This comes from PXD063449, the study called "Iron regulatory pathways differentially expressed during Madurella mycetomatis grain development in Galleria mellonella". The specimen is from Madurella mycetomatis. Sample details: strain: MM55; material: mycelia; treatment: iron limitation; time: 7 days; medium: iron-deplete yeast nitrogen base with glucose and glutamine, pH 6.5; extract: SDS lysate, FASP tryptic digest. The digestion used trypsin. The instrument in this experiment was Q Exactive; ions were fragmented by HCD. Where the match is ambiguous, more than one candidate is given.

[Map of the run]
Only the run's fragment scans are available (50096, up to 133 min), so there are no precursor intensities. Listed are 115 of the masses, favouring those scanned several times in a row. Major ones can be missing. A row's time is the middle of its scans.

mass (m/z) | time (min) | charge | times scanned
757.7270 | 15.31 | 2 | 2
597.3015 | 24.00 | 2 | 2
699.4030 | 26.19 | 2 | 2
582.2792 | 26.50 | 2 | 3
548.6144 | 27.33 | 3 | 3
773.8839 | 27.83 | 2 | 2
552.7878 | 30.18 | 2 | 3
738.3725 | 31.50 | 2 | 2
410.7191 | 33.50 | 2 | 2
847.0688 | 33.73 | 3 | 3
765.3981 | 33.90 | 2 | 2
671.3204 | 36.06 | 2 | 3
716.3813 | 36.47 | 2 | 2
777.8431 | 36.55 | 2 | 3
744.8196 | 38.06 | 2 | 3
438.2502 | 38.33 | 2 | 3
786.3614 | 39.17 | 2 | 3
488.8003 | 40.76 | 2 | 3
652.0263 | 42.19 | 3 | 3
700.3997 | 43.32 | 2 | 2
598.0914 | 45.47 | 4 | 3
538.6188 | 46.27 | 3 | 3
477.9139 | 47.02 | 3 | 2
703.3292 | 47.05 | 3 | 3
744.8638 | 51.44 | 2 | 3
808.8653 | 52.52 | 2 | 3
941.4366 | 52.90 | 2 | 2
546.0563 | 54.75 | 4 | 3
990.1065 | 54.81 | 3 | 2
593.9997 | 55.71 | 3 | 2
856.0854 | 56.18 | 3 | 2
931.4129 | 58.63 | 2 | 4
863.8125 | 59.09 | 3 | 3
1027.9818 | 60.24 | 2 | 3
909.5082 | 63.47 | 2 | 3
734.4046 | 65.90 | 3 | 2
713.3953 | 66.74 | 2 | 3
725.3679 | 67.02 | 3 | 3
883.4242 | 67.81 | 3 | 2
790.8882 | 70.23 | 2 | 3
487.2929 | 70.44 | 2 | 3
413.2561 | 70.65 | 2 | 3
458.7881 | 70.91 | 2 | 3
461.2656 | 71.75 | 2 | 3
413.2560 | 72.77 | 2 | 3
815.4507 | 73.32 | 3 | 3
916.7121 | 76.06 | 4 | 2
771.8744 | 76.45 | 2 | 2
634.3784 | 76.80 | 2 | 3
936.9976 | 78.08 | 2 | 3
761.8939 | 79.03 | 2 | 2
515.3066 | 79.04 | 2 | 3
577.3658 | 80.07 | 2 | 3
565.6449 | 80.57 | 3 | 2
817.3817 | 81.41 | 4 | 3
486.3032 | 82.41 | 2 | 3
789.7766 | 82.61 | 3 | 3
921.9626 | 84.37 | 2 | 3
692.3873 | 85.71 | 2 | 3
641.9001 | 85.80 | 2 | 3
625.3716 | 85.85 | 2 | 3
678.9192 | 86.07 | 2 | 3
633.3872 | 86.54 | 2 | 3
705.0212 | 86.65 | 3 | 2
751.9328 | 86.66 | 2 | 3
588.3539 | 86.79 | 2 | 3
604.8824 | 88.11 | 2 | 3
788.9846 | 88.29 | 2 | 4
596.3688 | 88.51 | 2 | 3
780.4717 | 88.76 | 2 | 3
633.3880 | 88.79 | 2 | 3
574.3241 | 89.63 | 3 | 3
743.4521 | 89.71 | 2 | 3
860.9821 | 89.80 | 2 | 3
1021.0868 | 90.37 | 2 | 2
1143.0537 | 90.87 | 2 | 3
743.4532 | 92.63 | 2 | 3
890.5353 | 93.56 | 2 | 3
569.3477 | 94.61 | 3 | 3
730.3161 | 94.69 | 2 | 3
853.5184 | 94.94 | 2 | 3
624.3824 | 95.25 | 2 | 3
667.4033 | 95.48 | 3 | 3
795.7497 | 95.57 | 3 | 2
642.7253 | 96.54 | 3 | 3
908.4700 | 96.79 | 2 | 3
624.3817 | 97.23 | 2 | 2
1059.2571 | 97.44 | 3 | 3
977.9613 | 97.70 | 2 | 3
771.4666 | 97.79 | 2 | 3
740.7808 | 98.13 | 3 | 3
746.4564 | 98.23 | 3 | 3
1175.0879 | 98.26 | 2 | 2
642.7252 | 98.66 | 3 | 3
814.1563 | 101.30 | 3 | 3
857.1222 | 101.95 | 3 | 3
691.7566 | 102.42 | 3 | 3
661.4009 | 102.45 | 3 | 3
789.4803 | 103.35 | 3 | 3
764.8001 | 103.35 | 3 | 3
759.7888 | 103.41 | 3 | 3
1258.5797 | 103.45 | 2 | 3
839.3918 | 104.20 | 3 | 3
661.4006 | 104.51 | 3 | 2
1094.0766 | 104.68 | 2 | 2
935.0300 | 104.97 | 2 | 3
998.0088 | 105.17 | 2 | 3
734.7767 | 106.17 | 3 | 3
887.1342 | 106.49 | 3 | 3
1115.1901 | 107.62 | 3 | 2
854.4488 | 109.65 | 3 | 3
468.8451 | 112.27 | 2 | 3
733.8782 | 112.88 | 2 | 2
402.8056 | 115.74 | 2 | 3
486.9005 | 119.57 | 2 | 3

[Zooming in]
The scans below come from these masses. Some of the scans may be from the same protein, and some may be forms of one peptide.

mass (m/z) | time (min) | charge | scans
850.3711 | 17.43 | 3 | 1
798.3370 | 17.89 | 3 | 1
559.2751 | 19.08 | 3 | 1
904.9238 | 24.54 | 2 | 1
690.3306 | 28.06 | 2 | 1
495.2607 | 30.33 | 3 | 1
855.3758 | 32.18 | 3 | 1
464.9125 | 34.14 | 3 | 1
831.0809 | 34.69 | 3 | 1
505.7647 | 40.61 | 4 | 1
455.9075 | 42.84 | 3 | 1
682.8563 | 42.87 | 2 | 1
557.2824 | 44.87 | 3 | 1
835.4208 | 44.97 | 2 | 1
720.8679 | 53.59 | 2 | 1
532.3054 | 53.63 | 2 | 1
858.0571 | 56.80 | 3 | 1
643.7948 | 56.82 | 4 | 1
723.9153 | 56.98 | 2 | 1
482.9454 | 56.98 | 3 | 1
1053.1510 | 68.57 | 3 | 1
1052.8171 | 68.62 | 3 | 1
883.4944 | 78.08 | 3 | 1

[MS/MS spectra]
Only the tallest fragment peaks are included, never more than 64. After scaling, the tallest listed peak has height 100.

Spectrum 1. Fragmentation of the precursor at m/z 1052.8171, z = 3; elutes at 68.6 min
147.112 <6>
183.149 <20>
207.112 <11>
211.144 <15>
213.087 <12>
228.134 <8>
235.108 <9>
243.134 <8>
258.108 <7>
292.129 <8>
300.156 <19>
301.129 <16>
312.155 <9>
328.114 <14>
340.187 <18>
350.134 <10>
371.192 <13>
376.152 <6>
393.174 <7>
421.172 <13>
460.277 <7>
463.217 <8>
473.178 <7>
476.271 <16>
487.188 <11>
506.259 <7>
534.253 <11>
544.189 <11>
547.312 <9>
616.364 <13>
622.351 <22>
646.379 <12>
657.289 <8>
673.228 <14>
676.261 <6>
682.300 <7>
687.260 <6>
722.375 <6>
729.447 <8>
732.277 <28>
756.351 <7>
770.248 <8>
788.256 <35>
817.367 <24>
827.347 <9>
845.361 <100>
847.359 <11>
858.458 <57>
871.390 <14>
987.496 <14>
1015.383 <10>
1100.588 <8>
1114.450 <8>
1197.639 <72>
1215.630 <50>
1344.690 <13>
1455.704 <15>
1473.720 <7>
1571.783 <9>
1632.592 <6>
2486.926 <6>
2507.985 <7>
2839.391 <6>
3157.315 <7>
Fragment assignments: y_1 +K (147.112), y_4 +SLE (476.271), y_5 +A (547.312), y_6 +V (646.379), y_8 +PD (858.458), y_9 +E (987.496), y_10 +L (1100.588), y_11 +P (1197.639), b_2 +YH (301.129), b_4 +GD (473.178), b_7 +MAG (732.277), b_8 +I (845.361), b_15 (1632.592), b_8-18 (827.347), a_8 (817.367), int(PDV) (312.155), int(PDD) (328.114), int(PLE) (340.187), int(PDDSE) (544.189), int(PDDSEE) (673.228)
Best candidate: YHGDMAGIPDDSEEDLNVPLEPDVASLEK as its M+1 isotope (probable, 90%)
From: Molybdenum cofactor sulfurase (MMYC01_201065, A0A175WIH0)

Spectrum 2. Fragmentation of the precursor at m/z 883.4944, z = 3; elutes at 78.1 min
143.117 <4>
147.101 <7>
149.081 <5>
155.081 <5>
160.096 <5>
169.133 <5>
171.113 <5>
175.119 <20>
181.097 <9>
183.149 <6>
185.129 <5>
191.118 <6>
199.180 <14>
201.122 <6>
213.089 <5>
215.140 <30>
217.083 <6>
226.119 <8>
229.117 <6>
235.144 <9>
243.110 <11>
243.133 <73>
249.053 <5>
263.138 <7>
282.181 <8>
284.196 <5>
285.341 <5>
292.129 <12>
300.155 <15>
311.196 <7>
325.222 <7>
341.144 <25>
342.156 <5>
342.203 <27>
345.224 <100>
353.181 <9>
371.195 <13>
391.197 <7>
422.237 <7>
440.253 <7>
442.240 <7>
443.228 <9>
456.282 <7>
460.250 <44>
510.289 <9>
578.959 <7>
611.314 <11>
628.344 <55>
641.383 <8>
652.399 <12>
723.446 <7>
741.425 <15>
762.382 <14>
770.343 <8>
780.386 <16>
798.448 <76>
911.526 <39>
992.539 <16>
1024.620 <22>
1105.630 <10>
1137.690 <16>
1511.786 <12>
Fragment assignments: y_1 +R (175.119), y_3 +GI (345.224), y_4 +N[Deamidated] (460.250), y_6 +PA (628.344), y_7 +L (741.425), y_8 +G (798.448), y_9 +I (911.526), y_10 +I (1024.620), y_11 +I (1137.690), b_2 +IE (243.133), b_3 +V (342.203), b_13 (1511.786), y_4-18 (442.240), y_4-17 (443.228), y_6-17 (611.314), a_2 (215.140), int(IG-28) (143.117), int(IG) (171.113), int(EV-28) (201.122), int(DP) (213.089), int(QP) (226.119), int(EV) (229.117), int(VY-28) (235.144), int(VY) (263.138), int(LPA) (282.181), int(IIG) (284.196), int(YQ) (292.129), int(PVK) (325.222), int(PQD) (341.144), int(VYQ) (391.197), int(DPVK) (440.253), int(KDVI) (456.282), int(PVKDVI) (652.399)
Best candidate: IEVYQPQDPVKDVIIIGLPAN[Deamidated]GIR (probable, 90%)
From: Uncharacterized protein (MMYC01_200343, A0A175WJU3)

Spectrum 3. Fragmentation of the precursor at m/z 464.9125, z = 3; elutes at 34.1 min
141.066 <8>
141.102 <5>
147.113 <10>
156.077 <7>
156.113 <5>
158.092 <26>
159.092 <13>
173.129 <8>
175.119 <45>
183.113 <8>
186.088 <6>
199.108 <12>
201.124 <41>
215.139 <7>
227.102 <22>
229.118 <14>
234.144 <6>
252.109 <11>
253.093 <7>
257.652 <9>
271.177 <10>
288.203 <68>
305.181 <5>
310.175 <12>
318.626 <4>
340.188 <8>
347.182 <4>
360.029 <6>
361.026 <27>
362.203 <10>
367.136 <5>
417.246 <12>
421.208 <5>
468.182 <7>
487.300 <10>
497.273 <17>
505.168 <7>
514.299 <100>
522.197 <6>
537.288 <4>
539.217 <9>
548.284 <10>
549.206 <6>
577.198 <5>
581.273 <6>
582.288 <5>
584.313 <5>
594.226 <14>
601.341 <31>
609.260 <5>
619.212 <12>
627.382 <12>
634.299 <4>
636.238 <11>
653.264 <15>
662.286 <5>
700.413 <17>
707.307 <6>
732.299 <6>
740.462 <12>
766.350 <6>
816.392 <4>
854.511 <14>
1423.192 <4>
Fragment assignments: y_1 +R (175.119), y_2 +I (288.203), y_3 +E (417.246), y_4 +P (514.299), y_4^2+ (257.652), y_5 +L (627.382), y_6 +L (740.462), y_7 +N (854.511), b_2 +NA (186.088), b_5 +TDH (539.217), b_6 +N (653.264), b_7 +L (766.350), y_2-17 (271.177), y_4-17 (497.273), b_5-17 (522.197), b_6-17 (636.238), b_6-17^2+ (318.626), a_2 (158.092), int(PE-28) (199.108), int(PE) (227.102), int(HN) (252.109), int(DH) (253.093), int(LPE) (340.188), int(DHN) (367.136), int(TDHN) (468.182)
Best candidate: NATDHNLLPEIR (secure, 99%)
From: calcium/calmodulin-dependent protein kinase (MMYC01_200545, A0A175WH35)

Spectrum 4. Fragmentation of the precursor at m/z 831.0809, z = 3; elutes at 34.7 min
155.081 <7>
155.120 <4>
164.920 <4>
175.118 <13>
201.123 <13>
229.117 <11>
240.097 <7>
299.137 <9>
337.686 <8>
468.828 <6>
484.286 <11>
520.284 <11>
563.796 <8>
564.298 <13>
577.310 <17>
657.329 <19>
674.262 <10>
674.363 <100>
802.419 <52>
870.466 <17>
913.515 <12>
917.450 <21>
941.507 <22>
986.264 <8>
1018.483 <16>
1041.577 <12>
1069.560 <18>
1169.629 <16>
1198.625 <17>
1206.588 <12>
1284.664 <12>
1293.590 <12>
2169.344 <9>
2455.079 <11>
Fragment assignments: y_1 +R (175.118), y_4 +PTF (520.284), y_5 +G (577.310), y_6 +P (674.363), y_6^2+ (337.686), y_8 +GA (802.419), y_9 +D (917.450), y_10 +T (1018.483), y_12 +ST (1206.588), y_13 +S (1293.590), b_2 +DL (229.117), b_4 +VR (484.286), b_8 (870.466), b_9 +A (941.507), b_10 +Q (1069.560), b_11^2+ +G (563.796), b_13 +AS (1284.664), y_6-17 (657.329), a_2 (201.123), int(PG) (155.081), b_11^2+ isotope (564.298)
Best candidate: DLVRPTSTAQGASSTTDGAPGPTFR as its M+1 isotope (secure, 99%)
From: Uncharacterized protein (MMYC01_200343, A0A175WJU3)

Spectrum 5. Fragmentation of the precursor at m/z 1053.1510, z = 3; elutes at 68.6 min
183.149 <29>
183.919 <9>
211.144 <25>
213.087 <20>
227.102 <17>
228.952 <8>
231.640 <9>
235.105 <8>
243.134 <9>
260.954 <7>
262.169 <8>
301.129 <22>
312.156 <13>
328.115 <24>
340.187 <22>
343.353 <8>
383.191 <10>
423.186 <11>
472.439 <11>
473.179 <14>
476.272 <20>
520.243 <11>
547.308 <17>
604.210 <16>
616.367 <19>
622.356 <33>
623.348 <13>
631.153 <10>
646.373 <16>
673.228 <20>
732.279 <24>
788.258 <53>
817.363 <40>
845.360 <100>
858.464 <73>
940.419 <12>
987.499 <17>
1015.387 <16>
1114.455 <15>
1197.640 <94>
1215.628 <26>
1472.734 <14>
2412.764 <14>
Fragment assignments: y_4 (476.272), y_5 +A (547.308), y_6 +V (646.373), y_8 +PD (858.464), y_9 +E (987.499), y_11 +PL (1197.640), b_2 +YH (301.129), b_4 +GD (473.179), b_5 +M (604.210), b_7 +AG (732.279), b_8 +I (845.360), b_8^2+ (423.186), a_8 (817.363), int(IP-28) (183.149), int(IP) (211.144), int(PD) (213.087), int(EP) (227.102), int(LE) (243.134), int(PDV) (312.156), int(PDD) (328.115), int(PLE) (340.187), int(GIPD) (383.191), int(PDDSEE) (673.228)
Best candidate: YHGDMAGIPDDSEEDLNVPLEPDVASLEK as its M+2 isotope (probable, 85%)
From: Molybdenum cofactor sulfurase (MMYC01_201065, A0A175WIH0)

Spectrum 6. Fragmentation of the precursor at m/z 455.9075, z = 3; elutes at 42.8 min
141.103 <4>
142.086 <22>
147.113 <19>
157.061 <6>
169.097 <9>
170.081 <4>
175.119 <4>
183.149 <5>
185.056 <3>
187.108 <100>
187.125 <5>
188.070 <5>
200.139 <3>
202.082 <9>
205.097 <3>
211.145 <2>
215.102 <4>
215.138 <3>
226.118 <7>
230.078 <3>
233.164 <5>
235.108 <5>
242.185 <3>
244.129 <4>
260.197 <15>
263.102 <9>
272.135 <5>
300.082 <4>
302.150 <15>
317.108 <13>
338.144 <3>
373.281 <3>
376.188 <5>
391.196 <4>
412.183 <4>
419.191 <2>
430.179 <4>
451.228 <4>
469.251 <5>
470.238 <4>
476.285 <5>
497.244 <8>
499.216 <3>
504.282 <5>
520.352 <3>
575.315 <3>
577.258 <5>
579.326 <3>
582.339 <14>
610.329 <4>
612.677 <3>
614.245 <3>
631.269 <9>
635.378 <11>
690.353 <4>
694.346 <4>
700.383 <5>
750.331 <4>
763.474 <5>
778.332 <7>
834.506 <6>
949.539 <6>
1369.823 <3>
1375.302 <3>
Fragment assignments: y_1 +K (147.113), y_2 +L (260.197), y_3 +I (373.281), y_4 +F (520.352), y_5 +D (635.378), y_6 +K (763.474), y_7 +A (834.506), y_8 +D (949.539), b_2 +DV (215.102), y_2-18 (242.185), a_2 (187.108), int(SND) (317.108), int(DFI) (376.188), int(KDF) (391.196), int(KDFI) (504.282)
Best candidate: DVSNDAKDFILK as its M+1 isotope (secure, 99%)
From: calcium/calmodulin-dependent protein kinase (MMYC01_200545, A0A175WH35)

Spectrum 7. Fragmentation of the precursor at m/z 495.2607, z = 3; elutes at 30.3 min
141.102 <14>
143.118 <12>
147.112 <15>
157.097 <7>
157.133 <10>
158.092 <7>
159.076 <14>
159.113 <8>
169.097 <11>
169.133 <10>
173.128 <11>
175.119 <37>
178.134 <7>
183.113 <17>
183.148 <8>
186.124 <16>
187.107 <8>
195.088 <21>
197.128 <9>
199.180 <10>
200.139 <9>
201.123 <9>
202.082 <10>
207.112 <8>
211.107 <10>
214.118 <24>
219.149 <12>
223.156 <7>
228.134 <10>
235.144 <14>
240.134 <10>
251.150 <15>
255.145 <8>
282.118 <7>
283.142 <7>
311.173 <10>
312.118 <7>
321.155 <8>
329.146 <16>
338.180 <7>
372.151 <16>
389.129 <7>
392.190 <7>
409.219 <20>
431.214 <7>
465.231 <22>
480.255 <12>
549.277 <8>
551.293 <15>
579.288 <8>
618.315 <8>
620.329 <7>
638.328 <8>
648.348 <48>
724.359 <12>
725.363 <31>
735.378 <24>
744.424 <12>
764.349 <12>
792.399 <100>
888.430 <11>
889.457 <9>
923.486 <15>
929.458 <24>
Fragment assignments: y_1 +R (175.119), y_2 +Y (338.180), y_3 +A (409.219), y_4 +A (480.255), y_5 +A (551.293), y_6 +P (648.348), y_7 +S (735.378), y_8 +G (792.399), y_9 +H (929.458), y_9^2+ (465.231), y_11^2+ +DL (579.288), b_2 +IN (228.134), y_1-17 (158.092), y_2-17 (321.155), y_3-17 (392.190), b_2-17 (211.107), a_2 (200.139), int(PA-28) (141.102), int(PA) (169.097), int(NV-28) (186.124), int(HG) (195.088), int(NV) (214.118), int(LH-28) (223.156), int(PAA) (240.134), int(LH) (251.150), int(HGS) (282.118), int(PAAA) (311.173), int(NVD) (329.146)
Best candidate: INVDLHGSPAAAYR (secure, 99%)
From: Molybdenum cofactor sulfurase (MMYC01_201065, A0A175WIH0)

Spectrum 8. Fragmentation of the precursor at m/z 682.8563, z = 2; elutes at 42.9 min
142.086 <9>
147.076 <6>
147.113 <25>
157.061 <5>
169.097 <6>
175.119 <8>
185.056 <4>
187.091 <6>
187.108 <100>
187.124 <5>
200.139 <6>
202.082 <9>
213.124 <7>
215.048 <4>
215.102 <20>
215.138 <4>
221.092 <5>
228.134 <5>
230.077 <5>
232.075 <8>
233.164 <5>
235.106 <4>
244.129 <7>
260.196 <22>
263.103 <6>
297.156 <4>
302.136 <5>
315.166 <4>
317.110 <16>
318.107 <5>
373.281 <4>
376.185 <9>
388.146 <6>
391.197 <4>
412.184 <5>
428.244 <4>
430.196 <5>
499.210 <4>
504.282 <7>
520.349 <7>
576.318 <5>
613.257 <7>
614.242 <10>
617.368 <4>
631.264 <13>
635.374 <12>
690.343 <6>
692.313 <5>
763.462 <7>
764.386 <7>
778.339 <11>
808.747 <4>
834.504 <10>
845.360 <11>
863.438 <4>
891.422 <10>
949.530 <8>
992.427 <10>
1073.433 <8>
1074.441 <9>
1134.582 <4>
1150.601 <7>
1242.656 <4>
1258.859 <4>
Fragment assignments: y_1 +K (147.113), y_2 +L (260.196), y_3 +I (373.281), y_4 +F (520.349), y_5 +D (635.374), y_6 +K (763.462), y_7 +A (834.504), y_8 +D (949.530), y_10 +SN (1150.601), b_2 +DV (215.102), b_3 +S (302.136), b_8 (845.360), b_9 +F (992.427), y_5-18 (617.368), a_2 (187.108), int(AK) (200.139), int(SN) (202.082), int(ND) (230.077), int(DF-28) (235.106), int(KD) (244.129), int(DF) (263.103), int(DAK) (315.166), int(SND) (317.110), int(DFI) (376.185), int(SNDA) (388.146), int(KDF) (391.197), int(KDFI) (504.282)
Best candidate: DVSNDAKDFILK (secure, 99%)
From: calcium/calmodulin-dependent protein kinase (MMYC01_200545, A0A175WH35)

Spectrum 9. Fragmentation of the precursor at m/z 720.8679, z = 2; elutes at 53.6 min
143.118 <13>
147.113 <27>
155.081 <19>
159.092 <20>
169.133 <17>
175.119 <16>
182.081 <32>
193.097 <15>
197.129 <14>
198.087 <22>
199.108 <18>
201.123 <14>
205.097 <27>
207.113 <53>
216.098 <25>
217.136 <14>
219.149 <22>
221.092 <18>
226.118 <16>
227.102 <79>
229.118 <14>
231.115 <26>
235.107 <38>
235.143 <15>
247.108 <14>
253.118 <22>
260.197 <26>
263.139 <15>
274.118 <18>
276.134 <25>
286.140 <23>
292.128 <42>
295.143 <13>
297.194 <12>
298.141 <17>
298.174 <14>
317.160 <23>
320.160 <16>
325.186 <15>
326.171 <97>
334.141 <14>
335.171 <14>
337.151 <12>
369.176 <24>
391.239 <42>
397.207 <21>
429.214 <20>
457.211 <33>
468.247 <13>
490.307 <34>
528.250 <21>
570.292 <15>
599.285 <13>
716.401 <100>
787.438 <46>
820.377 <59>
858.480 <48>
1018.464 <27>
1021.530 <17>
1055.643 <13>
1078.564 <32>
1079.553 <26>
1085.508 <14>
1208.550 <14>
Fragment assignments: y_1 +K (147.113), y_2 +L (260.197), y_3 +M (391.239), y_4 +V (490.307), y_6 +PE (716.401), y_7 +A (787.438), y_8 +A (858.480), y_9 +Y (1021.530), y_10 +G (1078.564), b_3 +AGS (216.098), b_3-18 (198.087), int(GSF-18) (274.118), int(GSF) (292.128), int(APE) (298.141), int(PEV) (326.171), int(AAPE) (369.176), int(APEV) (397.207), int(PEVM) (457.211), int(PEVML) (570.292)
Best candidate: AGSFGYAAPEVMLK (probable, 90%)
From: calcium/calmodulin-dependent protein kinase (MMYC01_200545, A0A175WH35)

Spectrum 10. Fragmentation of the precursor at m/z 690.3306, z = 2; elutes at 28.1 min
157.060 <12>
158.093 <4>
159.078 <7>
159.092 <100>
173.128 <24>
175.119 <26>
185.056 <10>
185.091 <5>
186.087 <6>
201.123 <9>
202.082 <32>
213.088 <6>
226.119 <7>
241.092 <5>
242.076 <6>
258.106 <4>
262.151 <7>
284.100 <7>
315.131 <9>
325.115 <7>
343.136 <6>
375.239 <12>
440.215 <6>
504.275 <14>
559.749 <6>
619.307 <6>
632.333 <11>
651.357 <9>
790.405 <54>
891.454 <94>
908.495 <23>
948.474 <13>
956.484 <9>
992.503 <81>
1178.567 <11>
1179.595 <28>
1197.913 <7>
Fragment assignments: y_1 +R (175.119), y_2 +S (262.151), y_3 +L (375.239), y_4 +E (504.275), y_5 +Q (632.333), y_7 +TG (790.405), y_8 +T (891.454), y_9 +T (992.503), y_10 +W (1178.567), b_2 +SN (202.082), y_1-17 (158.093), b_2-17 (185.056), int(LS-28) (173.128), int(GQ) (186.087), int(LS) (201.123), int(QE) (258.106), int(GQE) (315.131), Imm-W (159.092)
Best candidate: SNWTTTGQELSR (secure, 99%)
From: choline-phosphate cytidylyltransferase (MMYC01_201496, A0A175WE22)

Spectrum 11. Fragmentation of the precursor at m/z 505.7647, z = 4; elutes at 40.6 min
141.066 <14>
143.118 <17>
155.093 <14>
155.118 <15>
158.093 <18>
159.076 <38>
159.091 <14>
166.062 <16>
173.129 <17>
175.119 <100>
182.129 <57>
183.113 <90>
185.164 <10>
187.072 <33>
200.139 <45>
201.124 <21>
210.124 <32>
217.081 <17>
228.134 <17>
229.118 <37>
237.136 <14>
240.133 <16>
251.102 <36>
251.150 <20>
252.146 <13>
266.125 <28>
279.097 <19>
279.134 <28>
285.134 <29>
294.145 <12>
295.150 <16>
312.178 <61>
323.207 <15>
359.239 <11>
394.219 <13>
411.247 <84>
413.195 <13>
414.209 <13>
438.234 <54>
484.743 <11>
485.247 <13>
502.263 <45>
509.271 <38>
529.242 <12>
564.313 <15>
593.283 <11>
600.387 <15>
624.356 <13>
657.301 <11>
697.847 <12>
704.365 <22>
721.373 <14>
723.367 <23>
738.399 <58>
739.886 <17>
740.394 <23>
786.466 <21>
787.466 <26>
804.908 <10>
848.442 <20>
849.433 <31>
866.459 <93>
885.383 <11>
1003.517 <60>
Fragment assignments: y_1 +R (175.119), y_2 +H (312.178), y_3 +V (411.247), y_5 +NV (624.356), y_6 +N (738.399), y_7 +Q (866.459), y_8 +H (1003.517), y_8^2+ (502.263), y_11^2+ +DYL (697.847), b_2 +QV (228.134), y_1-17 (158.093), y_2-17 (295.150), y_3-17 (394.219), y_6-17 (721.373), y_7-17 (849.433), b_2-18 (210.124), b_3-18 (323.207), b_4-18 (438.234), b_5-18 (509.271), b_7-18 (723.367), a_2 (200.139), int(DA-28) (159.076), int(DA) (187.072), int(LD-28) (201.124), int(LD) (229.118), int(VH) (237.136), int(DY-28) (251.102), int(LH) (251.150), int(HQ) (266.125), int(DY) (279.097), int(DYLH) (529.242)
Best candidate: QVLDAVDYLHQNNVVHR (secure, 99%)
From: calcium/calmodulin-dependent protein kinase (MMYC01_200545, A0A175WH35)

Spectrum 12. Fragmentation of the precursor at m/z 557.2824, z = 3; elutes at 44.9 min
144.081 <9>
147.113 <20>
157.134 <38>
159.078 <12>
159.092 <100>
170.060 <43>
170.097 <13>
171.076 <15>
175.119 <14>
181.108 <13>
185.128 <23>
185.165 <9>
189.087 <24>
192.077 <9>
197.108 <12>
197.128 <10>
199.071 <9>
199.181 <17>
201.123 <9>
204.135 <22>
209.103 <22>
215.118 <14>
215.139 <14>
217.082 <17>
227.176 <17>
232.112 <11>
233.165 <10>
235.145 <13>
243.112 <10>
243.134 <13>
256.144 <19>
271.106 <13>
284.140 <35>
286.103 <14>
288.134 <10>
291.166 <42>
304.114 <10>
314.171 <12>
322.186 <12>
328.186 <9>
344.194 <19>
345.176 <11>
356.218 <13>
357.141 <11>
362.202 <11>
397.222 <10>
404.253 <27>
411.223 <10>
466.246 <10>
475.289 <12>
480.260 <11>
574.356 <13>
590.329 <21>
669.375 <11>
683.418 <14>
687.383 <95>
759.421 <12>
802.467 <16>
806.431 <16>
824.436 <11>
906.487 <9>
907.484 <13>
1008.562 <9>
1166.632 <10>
Fragment assignments: y_1 +K (147.113), y_2 +G (204.135), y_3 +S (291.166), y_4 +L (404.253), y_5 +W (590.329), y_6 +P (687.383), y_6^2+ (344.194), y_7 +H (824.436), y_9 +LA (1008.562), y_11 +SA (1166.632), b_2 +WT (288.134), y_6-18 (669.375), y_7-18 (806.431), int(SES-18) (286.103), int(SES) (304.114), int(LAH) (322.186), int(PWL) (397.222), Imm-W (159.092)
Best candidate: WTSESALAHPWLSGK (secure, 99%)
From: calcium/calmodulin-dependent protein kinase (MMYC01_200545, A0A175WH35)

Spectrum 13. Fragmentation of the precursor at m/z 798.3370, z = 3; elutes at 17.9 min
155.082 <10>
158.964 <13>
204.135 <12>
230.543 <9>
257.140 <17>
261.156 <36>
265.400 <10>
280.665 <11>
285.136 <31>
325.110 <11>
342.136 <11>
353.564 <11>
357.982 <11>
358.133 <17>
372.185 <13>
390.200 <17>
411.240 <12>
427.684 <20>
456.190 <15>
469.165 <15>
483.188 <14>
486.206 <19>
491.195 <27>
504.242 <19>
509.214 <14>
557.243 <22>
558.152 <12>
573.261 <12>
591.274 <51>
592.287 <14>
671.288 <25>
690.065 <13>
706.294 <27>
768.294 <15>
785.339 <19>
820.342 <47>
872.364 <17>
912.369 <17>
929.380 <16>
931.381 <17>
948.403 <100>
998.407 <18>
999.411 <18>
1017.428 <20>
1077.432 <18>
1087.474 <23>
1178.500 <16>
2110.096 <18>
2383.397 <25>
Fragment assignments: y_2 +GK (204.135), y_3 +G (261.156), y_4 +E (390.200), y_5 +N (504.242), y_6 +S (591.274), y_7 +D (706.294), y_8 +N (820.342), y_10 +GA (948.403), y_11 +E (1077.432), y_12 +T (1178.500), b_2 +HF (285.136), b_4 +SN (486.206), b_5 +A (557.243), b_6 +N (671.288), b_7 +N (785.339), b_8 +S (872.364), b_9 +G (929.380), b_11 +SA (1087.474), y_4-18 (372.185), y_6-18 (573.261), y_10-17 (931.381), b_7-17 (768.294), b_8-18^2+ (427.684), b_9-17 (912.369), b_9-18^2+ (456.190), b_10-18 (998.407), b_10-17 (999.411), a_2 (257.140), int(GAND) (358.133)
Best candidate: HFSNANNSGSAGATEGANDSNEGGK (secure, 99%)
From: calcium/calmodulin-dependent protein kinase (MMYC01_200545, A0A175WH35)

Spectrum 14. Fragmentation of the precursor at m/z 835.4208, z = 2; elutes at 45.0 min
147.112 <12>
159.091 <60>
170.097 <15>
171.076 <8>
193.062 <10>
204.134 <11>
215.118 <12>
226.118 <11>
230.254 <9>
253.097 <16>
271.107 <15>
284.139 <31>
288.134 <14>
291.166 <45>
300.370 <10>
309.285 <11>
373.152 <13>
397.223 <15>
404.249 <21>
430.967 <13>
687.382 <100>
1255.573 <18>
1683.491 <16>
Same neutral mass as scan 12, in a different charge state and at about the same time. The peaks in common include that scan's b_2, y_1, y_2, y_3, y_4 and y_6.
Fragment assignments: y_1 +K (147.112), y_2 +G (204.134), y_3 +S (291.166), y_4 +L (404.249), y_6 +PW (687.382), b_2 +WT (288.134), int(PW) (284.139), int(PWL) (397.223), Imm-W (159.091)
Best candidate: WTSESALAHPWLSGK (probable, 90%)
From: calcium/calmodulin-dependent protein kinase (MMYC01_200545, A0A175WH35)

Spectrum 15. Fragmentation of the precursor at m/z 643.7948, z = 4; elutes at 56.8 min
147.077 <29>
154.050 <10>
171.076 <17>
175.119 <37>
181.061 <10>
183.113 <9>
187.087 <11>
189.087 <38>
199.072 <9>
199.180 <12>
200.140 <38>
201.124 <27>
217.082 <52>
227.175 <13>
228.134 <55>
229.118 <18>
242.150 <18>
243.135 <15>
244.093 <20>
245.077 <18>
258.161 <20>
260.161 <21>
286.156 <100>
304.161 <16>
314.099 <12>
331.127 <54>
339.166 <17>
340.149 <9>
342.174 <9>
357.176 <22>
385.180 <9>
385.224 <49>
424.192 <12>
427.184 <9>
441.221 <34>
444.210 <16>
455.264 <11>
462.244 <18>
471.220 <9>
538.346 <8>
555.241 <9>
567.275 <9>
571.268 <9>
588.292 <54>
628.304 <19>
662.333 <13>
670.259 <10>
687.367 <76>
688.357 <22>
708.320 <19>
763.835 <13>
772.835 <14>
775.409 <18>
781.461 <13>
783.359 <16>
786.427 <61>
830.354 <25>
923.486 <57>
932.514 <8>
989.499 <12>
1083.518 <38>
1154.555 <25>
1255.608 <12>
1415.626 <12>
Fragment assignments: y_1 +R (175.119), y_2 +E (304.161), y_3 +H (441.221), y_4 +F (588.292), y_5 +V (687.367), y_6 +V (786.427), y_7 +H (923.486), y_7^2+ (462.244), y_8 +C[Carbamidomethyl] (1083.518), y_9 +A (1154.555), y_10 +T (1255.608), y_10^2+ (628.304), y_11 +C[Carbamidomethyl] (1415.626), y_11^2+ (708.320), y_12^2+ +E (772.835), y_13^2+ +D (830.354), b_2 +SE (217.082), b_3 +N (331.127), b_4 +L (444.210), y_3-17 (424.192), y_4-17 (571.268), y_12-18^2+ (763.835), b_2-18 (199.072), b_3-17 (314.099), b_4-17 (427.184), b_5-17 (555.241), b_7-17 (783.359), a_2 (189.087), int(LI-28) (199.180), int(NL-28) (200.140), int(DL-28) (201.124), int(LI) (227.175), int(NL) (228.134), int(DL) (229.118), int(LQ) (242.150), int(EN) (244.093), int(DE) (245.077), int(ENL-18) (339.166), int(ENL) (357.176), int(NLQD) (471.220)
Best candidate: SENLQDLIDEC[Carbamidomethyl]TAC[Carbamidomethyl]HVVFHER (secure, 99%)
From: calcium/calmodulin-dependent protein kinase (MMYC01_200545, A0A175WH35)

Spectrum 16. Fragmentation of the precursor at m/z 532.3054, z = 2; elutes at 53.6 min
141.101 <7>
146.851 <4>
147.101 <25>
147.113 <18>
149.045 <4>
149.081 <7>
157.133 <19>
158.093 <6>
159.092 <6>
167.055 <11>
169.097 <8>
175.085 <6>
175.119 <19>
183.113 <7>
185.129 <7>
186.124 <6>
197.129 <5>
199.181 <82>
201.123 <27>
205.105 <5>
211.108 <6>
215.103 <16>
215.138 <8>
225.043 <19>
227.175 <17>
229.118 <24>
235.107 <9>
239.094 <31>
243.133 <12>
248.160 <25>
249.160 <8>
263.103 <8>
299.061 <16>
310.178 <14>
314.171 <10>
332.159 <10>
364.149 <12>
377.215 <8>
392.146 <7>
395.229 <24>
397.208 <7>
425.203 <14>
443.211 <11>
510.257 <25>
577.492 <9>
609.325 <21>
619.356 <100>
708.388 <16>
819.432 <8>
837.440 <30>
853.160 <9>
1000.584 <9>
Fragment assignments: y_1 +K (147.113), y_2 +T (248.160), y_3 +F (395.229), y_4 +D (510.257), y_5 +V (609.325), y_6 +V (708.388), y_7 +E (837.440), b_2 +LI (227.175), y_3-18 (377.215), y_7-18 (819.432), a_2 (199.181), int(VVD) (314.171), int(DFT) (364.149), int(EVVD) (443.211)
Best candidate: LIEVVDFTK (secure, 99%)
From: Uncharacterized protein (MMYC01_200343, A0A175WJU3)

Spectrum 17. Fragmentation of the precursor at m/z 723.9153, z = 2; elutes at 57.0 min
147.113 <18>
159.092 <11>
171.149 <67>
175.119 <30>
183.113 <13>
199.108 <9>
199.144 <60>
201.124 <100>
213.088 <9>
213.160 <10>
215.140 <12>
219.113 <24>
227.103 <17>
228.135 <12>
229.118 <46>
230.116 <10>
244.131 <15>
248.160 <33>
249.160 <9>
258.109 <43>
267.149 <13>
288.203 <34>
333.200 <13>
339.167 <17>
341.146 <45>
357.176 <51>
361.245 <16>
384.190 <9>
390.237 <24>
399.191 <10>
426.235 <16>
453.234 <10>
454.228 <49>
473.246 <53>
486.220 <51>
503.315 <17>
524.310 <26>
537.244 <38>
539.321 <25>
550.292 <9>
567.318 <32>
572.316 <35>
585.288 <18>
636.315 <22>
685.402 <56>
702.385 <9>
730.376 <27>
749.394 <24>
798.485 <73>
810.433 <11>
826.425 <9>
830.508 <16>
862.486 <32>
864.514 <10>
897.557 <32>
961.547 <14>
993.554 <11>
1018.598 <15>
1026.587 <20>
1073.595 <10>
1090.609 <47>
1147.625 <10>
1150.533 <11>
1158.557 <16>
Fragment assignments: y_1 +K (147.113), y_2 +T (248.160), y_3 +L (361.245), y_4 +Y (524.310), y_7 +NLL (864.514), y_8 +E (993.554), y_9 +P (1090.609), b_2 +DL (229.118), b_7 (810.433), y_9-17 (1073.595), a_2 (201.124)
Best candidate: DLKPENLLYLTK (secure, 99%)
From: calcium/calmodulin-dependent protein kinase (MMYC01_200545, A0A175WH35)
Another precursor seems to contribute: DIQEVILVGGM[Oxidation]TR [z=2] - y_1 (175.119), b_3 (357.176), b_4 (486.220), y_5 (537.244), b_5 (585.288), y_6 (636.315), y_7 (749.394), y_9 (961.547)

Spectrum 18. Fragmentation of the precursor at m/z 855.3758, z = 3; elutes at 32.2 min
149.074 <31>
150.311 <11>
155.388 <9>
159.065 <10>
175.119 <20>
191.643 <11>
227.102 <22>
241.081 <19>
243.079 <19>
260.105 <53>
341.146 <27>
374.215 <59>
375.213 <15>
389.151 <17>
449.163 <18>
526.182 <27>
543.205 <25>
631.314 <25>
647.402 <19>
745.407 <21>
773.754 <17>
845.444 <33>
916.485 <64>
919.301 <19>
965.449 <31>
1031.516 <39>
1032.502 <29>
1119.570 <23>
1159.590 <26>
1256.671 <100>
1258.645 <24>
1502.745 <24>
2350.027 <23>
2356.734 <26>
Fragment assignments: y_1 +R (175.119), y_3 +QA (374.215), y_6 +AAD (631.314), y_8 +TL (845.444), y_9 +A (916.485), y_10 +D (1031.516), y_11 +K (1159.590), y_12 +P (1256.671), y_14 +DM (1502.745), y_18^2+ (965.449), b_2 +MQ (260.105), b_3 +E (389.151), b_2-17 (243.079), int(PE) (227.102), int(PEN) (341.146), int(PENSD) (543.205)
Best candidate: MQEEDPENSDMPKDATLAADQAR as its M+2 isotope (secure, 99%)
From: calcium/calmodulin-dependent protein kinase (MMYC01_200545, A0A175WH35)

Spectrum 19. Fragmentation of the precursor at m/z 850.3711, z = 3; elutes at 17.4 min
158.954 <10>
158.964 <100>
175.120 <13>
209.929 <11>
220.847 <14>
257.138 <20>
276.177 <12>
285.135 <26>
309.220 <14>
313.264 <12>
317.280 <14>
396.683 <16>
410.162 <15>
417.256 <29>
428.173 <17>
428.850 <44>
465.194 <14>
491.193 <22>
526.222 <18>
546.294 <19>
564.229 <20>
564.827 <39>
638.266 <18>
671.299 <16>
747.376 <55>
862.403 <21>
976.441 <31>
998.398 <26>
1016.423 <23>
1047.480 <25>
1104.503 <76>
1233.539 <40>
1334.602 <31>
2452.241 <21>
Against scan 13, this peptide measures about 156.10 Da heavier. The peaks in common include that scan's b_2 and b_6. Shifted by that mass: that scan's y_3 to 417.256 (y_4 here), y_4 to 546.294 (y_5 here), y_6 to 747.376 (y_7 here), y_7 to 862.403 (y_8 here), y_8 to 976.441 (y_9 here).
Fragment assignments: y_1 +R (175.120), y_4 +GGK (417.256), y_5 +E (546.294), y_7 +SN (747.376), y_8 +D (862.403), y_9 +N (976.441), y_10 +A (1047.480), y_11 +G (1104.503), y_12 +E (1233.539), y_13 +T (1334.602), b_2 +HF (285.135), b_6 (671.299), b_9^2+ +NSG (465.194), b_10 +S (1016.423), b_8-17^2+ (428.173), b_10-18 (998.398), b_12-17^2+ (564.229), a_2 (257.138)
Best candidate: HFSNANNSGSAGATEGANDSNEGGKR (secure, 99%)
From: calcium/calmodulin-dependent protein kinase (MMYC01_200545, A0A175WH35)

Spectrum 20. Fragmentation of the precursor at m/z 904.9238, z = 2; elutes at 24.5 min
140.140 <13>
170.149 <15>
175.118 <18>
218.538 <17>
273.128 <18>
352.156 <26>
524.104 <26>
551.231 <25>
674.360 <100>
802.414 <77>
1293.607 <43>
Fragment assignments: y_1 +R (175.118), y_6 (674.360), y_8 +GA (802.414), y_13 (1293.607)
Best candidate: STAQGASSTTDGAPGPTFR (uncertain, 60%)
From: Uncharacterized protein (MMYC01_200343, A0A175WJU3), if the peptide is right

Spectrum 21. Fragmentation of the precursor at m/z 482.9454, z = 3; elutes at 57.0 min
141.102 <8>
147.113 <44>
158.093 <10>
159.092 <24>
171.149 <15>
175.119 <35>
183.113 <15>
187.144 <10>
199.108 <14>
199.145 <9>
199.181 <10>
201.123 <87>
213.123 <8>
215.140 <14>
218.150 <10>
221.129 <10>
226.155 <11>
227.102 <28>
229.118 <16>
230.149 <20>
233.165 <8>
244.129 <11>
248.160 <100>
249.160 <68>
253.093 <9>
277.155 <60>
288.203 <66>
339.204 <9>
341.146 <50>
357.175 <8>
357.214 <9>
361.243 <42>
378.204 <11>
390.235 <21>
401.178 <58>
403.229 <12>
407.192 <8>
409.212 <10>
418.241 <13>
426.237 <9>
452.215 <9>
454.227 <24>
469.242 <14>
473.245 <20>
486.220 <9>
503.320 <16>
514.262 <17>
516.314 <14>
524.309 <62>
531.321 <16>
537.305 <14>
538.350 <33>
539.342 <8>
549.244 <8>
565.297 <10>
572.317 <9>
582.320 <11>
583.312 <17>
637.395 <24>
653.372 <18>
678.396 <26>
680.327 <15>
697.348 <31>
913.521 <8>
Same neutral mass as scan 17, at another charge and at about the same time. The peaks in common include scan 17's b_2, y_1, y_2, y_3 and y_4.
Fragment assignments: y_1 +K (147.113), y_2 +T (248.160), y_3 +L (361.243), y_4 +Y (524.309), y_5 +L (637.395), b_2 +DL (229.118), b_3 +K (357.214), b_5 +PE (583.312), b_6 +N (697.348), y_2-18 (230.149), y_9-17^2+ (537.305), b_3-18 (339.204), b_5-18 (565.297), b_6-17 (680.327), a_2 (201.123), int(PEN) (341.146), int(ENL) (357.175), int(YLT) (378.204), int(PENL) (454.227), int(KPEN) (469.242), int(LLYL) (503.320)
Best candidate: DLKPENLLYLTK (secure, 99%)
From: calcium/calmodulin-dependent protein kinase (MMYC01_200545, A0A175WH35)

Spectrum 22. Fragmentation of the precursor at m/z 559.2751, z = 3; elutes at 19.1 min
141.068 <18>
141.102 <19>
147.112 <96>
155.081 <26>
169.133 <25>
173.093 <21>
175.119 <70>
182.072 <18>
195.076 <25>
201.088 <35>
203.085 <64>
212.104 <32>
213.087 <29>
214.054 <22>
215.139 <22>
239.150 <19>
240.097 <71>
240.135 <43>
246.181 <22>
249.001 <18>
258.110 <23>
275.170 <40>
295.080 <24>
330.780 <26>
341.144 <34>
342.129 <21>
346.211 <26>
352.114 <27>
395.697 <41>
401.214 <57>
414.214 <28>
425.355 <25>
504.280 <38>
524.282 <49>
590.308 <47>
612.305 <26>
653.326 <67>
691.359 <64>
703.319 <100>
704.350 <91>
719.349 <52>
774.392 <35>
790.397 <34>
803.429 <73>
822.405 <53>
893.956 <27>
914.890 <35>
Fragment assignments: y_1 +K (147.112), y_3 +GA (275.170), y_4 +A (346.211), y_6 +AS (504.280), y_8 +AE (704.350), y_9 +V (803.429), b_2 +EQ (258.110), b_2-18 (240.097)
Best candidate: EQEETQKVAEASAGAK (probable, 90%)
From: calcium/calmodulin-dependent protein kinase (MMYC01_200545, A0A175WH35)

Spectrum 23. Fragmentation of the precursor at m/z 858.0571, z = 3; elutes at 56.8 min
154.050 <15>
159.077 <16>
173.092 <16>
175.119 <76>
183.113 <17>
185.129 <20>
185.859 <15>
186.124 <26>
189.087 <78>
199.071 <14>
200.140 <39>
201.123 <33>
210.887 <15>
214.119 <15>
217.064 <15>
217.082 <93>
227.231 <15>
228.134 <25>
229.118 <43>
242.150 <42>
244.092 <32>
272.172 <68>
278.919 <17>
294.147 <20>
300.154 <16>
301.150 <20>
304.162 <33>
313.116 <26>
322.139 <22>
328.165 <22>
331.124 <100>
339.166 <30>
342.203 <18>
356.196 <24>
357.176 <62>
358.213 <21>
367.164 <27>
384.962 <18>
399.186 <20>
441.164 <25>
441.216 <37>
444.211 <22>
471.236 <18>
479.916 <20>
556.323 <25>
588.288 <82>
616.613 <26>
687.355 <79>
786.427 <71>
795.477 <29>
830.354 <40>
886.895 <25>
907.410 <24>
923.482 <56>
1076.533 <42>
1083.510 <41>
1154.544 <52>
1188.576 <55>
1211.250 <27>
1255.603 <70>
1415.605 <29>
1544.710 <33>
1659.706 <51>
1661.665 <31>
Same neutral mass as scan 15, in a different charge state and at about the same time. The peaks in common include that scan's y_5, y_6, y_7, y_8, y_9, y_10, y_11 and y_13^2+.
Fragment assignments: y_1 +R (175.119), y_2 +E (304.162), y_3 +H (441.216), y_4 +F (588.288), y_5 +V (687.355), y_6 +V (786.427), y_7 +H (923.482), y_8 +C[Carbamidomethyl] (1083.510), y_9 +A (1154.544), y_10 +T (1255.603), y_11 +C[Carbamidomethyl] (1415.605), y_13 +DE (1659.706), y_13^2+ (830.354), y_14^2+ +I (886.895), b_2 +SE (217.082), b_3 +N (331.124), b_4 +L (444.211), b_2-18 (199.071), b_3-18 (313.116), a_2 (189.087), int(TA) (173.092), int(NL-28) (200.140), int(DL-28) (201.123), int(NL) (228.134), int(DL) (229.118), int(LQ) (242.150), int(EN) (244.092), int(ENL-18) (339.166), int(DLI) (342.203), int(ENL) (357.176)
Best candidate: SENLQDLIDEC[Carbamidomethyl]TAC[Carbamidomethyl]HVVFHER (secure, 99%)
From: calcium/calmodulin-dependent protein kinase (MMYC01_200545, A0A175WH35)

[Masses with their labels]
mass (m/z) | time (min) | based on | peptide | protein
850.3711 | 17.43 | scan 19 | HFSNANNSGSAGATEGANDSNEGGKR | calcium/calmodulin-dependent protein kinase (A0A175WH35)
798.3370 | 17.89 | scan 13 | HFSNANNSGSAGATEGANDSNEGGK | calcium/calmodulin-dependent protein kinase (A0A175WH35)
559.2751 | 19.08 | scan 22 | EQEETQKVAEASAGAK | calcium/calmodulin-dependent protein kinase (A0A175WH35)
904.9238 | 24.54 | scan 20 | STAQGASSTTDGAPGPTFR (uncertain) | Uncharacterized protein (A0A175WJU3), if the peptide is right
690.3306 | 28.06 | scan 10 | SNWTTTGQELSR | choline-phosphate cytidylyltransferase (A0A175WE22)
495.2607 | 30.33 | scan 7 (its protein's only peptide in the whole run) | INVDLHGSPAAAYR | Molybdenum cofactor sulfurase (A0A175WIH0) (rests on one peptide)
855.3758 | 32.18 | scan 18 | MQEEDPENSDMPKDATLAADQAR as its M+2 isotope | calcium/calmodulin-dependent protein kinase (A0A175WH35)
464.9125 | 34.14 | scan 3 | NATDHNLLPEIR | calcium/calmodulin-dependent protein kinase (A0A175WH35)
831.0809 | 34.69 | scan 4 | DLVRPTSTAQGASSTTDGAPGPTFR as its M+1 isotope | Uncharacterized protein (A0A175WJU3)
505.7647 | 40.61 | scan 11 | QVLDAVDYLHQNNVVHR | calcium/calmodulin-dependent protein kinase (A0A175WH35)
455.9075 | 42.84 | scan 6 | DVSNDAKDFILK as its M+1 isotope | calcium/calmodulin-dependent protein kinase (A0A175WH35)
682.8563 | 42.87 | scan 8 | DVSNDAKDFILK | calcium/calmodulin-dependent protein kinase (A0A175WH35)
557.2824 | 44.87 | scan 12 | WTSESALAHPWLSGK | calcium/calmodulin-dependent protein kinase (A0A175WH35)
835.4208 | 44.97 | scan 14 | WTSESALAHPWLSGK | calcium/calmodulin-dependent protein kinase (A0A175WH35)
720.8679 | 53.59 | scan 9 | AGSFGYAAPEVMLK | calcium/calmodulin-dependent protein kinase (A0A175WH35)
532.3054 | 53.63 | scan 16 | LIEVVDFTK | Uncharacterized protein (A0A175WJU3)
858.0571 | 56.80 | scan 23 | SENLQDLIDEC[Carbamidomethyl]TAC[Carbamidomethyl]HVVFHER | calcium/calmodulin-dependent protein kinase (A0A175WH35)
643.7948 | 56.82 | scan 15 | SENLQDLIDEC[Carbamidomethyl]TAC[Carbamidomethyl]HVVFHER | calcium/calmodulin-dependent protein kinase (A0A175WH35)
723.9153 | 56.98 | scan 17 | DLKPENLLYLTK | calcium/calmodulin-dependent protein kinase (A0A175WH35)
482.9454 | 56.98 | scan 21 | DLKPENLLYLTK | calcium/calmodulin-dependent protein kinase (A0A175WH35)
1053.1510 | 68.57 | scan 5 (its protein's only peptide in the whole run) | YHGDMAGIPDDSEEDLNVPLEPDVASLEK as its M+2 isotope | Molybdenum cofactor sulfurase (A0A175WIH0) (rests on one peptide)
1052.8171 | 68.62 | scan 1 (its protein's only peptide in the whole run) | YHGDMAGIPDDSEEDLNVPLEPDVASLEK as its M+1 isotope | Molybdenum cofactor sulfurase (A0A175WIH0) (rests on one peptide)
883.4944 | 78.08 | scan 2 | IEVYQPQDPVKDVIIIGLPAN[Deamidated]GIR | Uncharacterized protein (A0A175WJU3)

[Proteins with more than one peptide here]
- Scans 1, 5 and 7: 2 peptides of Molybdenum cofactor sulfurase (MMYC01_201065, A0A175WIH0). These scans cover residues 79-121 of its 353 residues.
- Scans 2, 4 and 16: 3 peptides of Uncharacterized protein (MMYC01_200343, A0A175WJU3). These scans cover residues 40-63, 75-83 and 97-121 of its 522 residues. Scan 20 may belong here too.
- Scans 3, 6, 8, 9, 11, 12, 13, 14, 15, 17, 18, 19, 21, 22 and 23: 11 peptides of calcium/calmodulin-dependent protein kinase (MMYC01_200545, A0A175WH35). These scans cover residues 120-148, 176-189, 217-237, 241-252, 262-288, 314-362 and 386-401 of its 403 residues.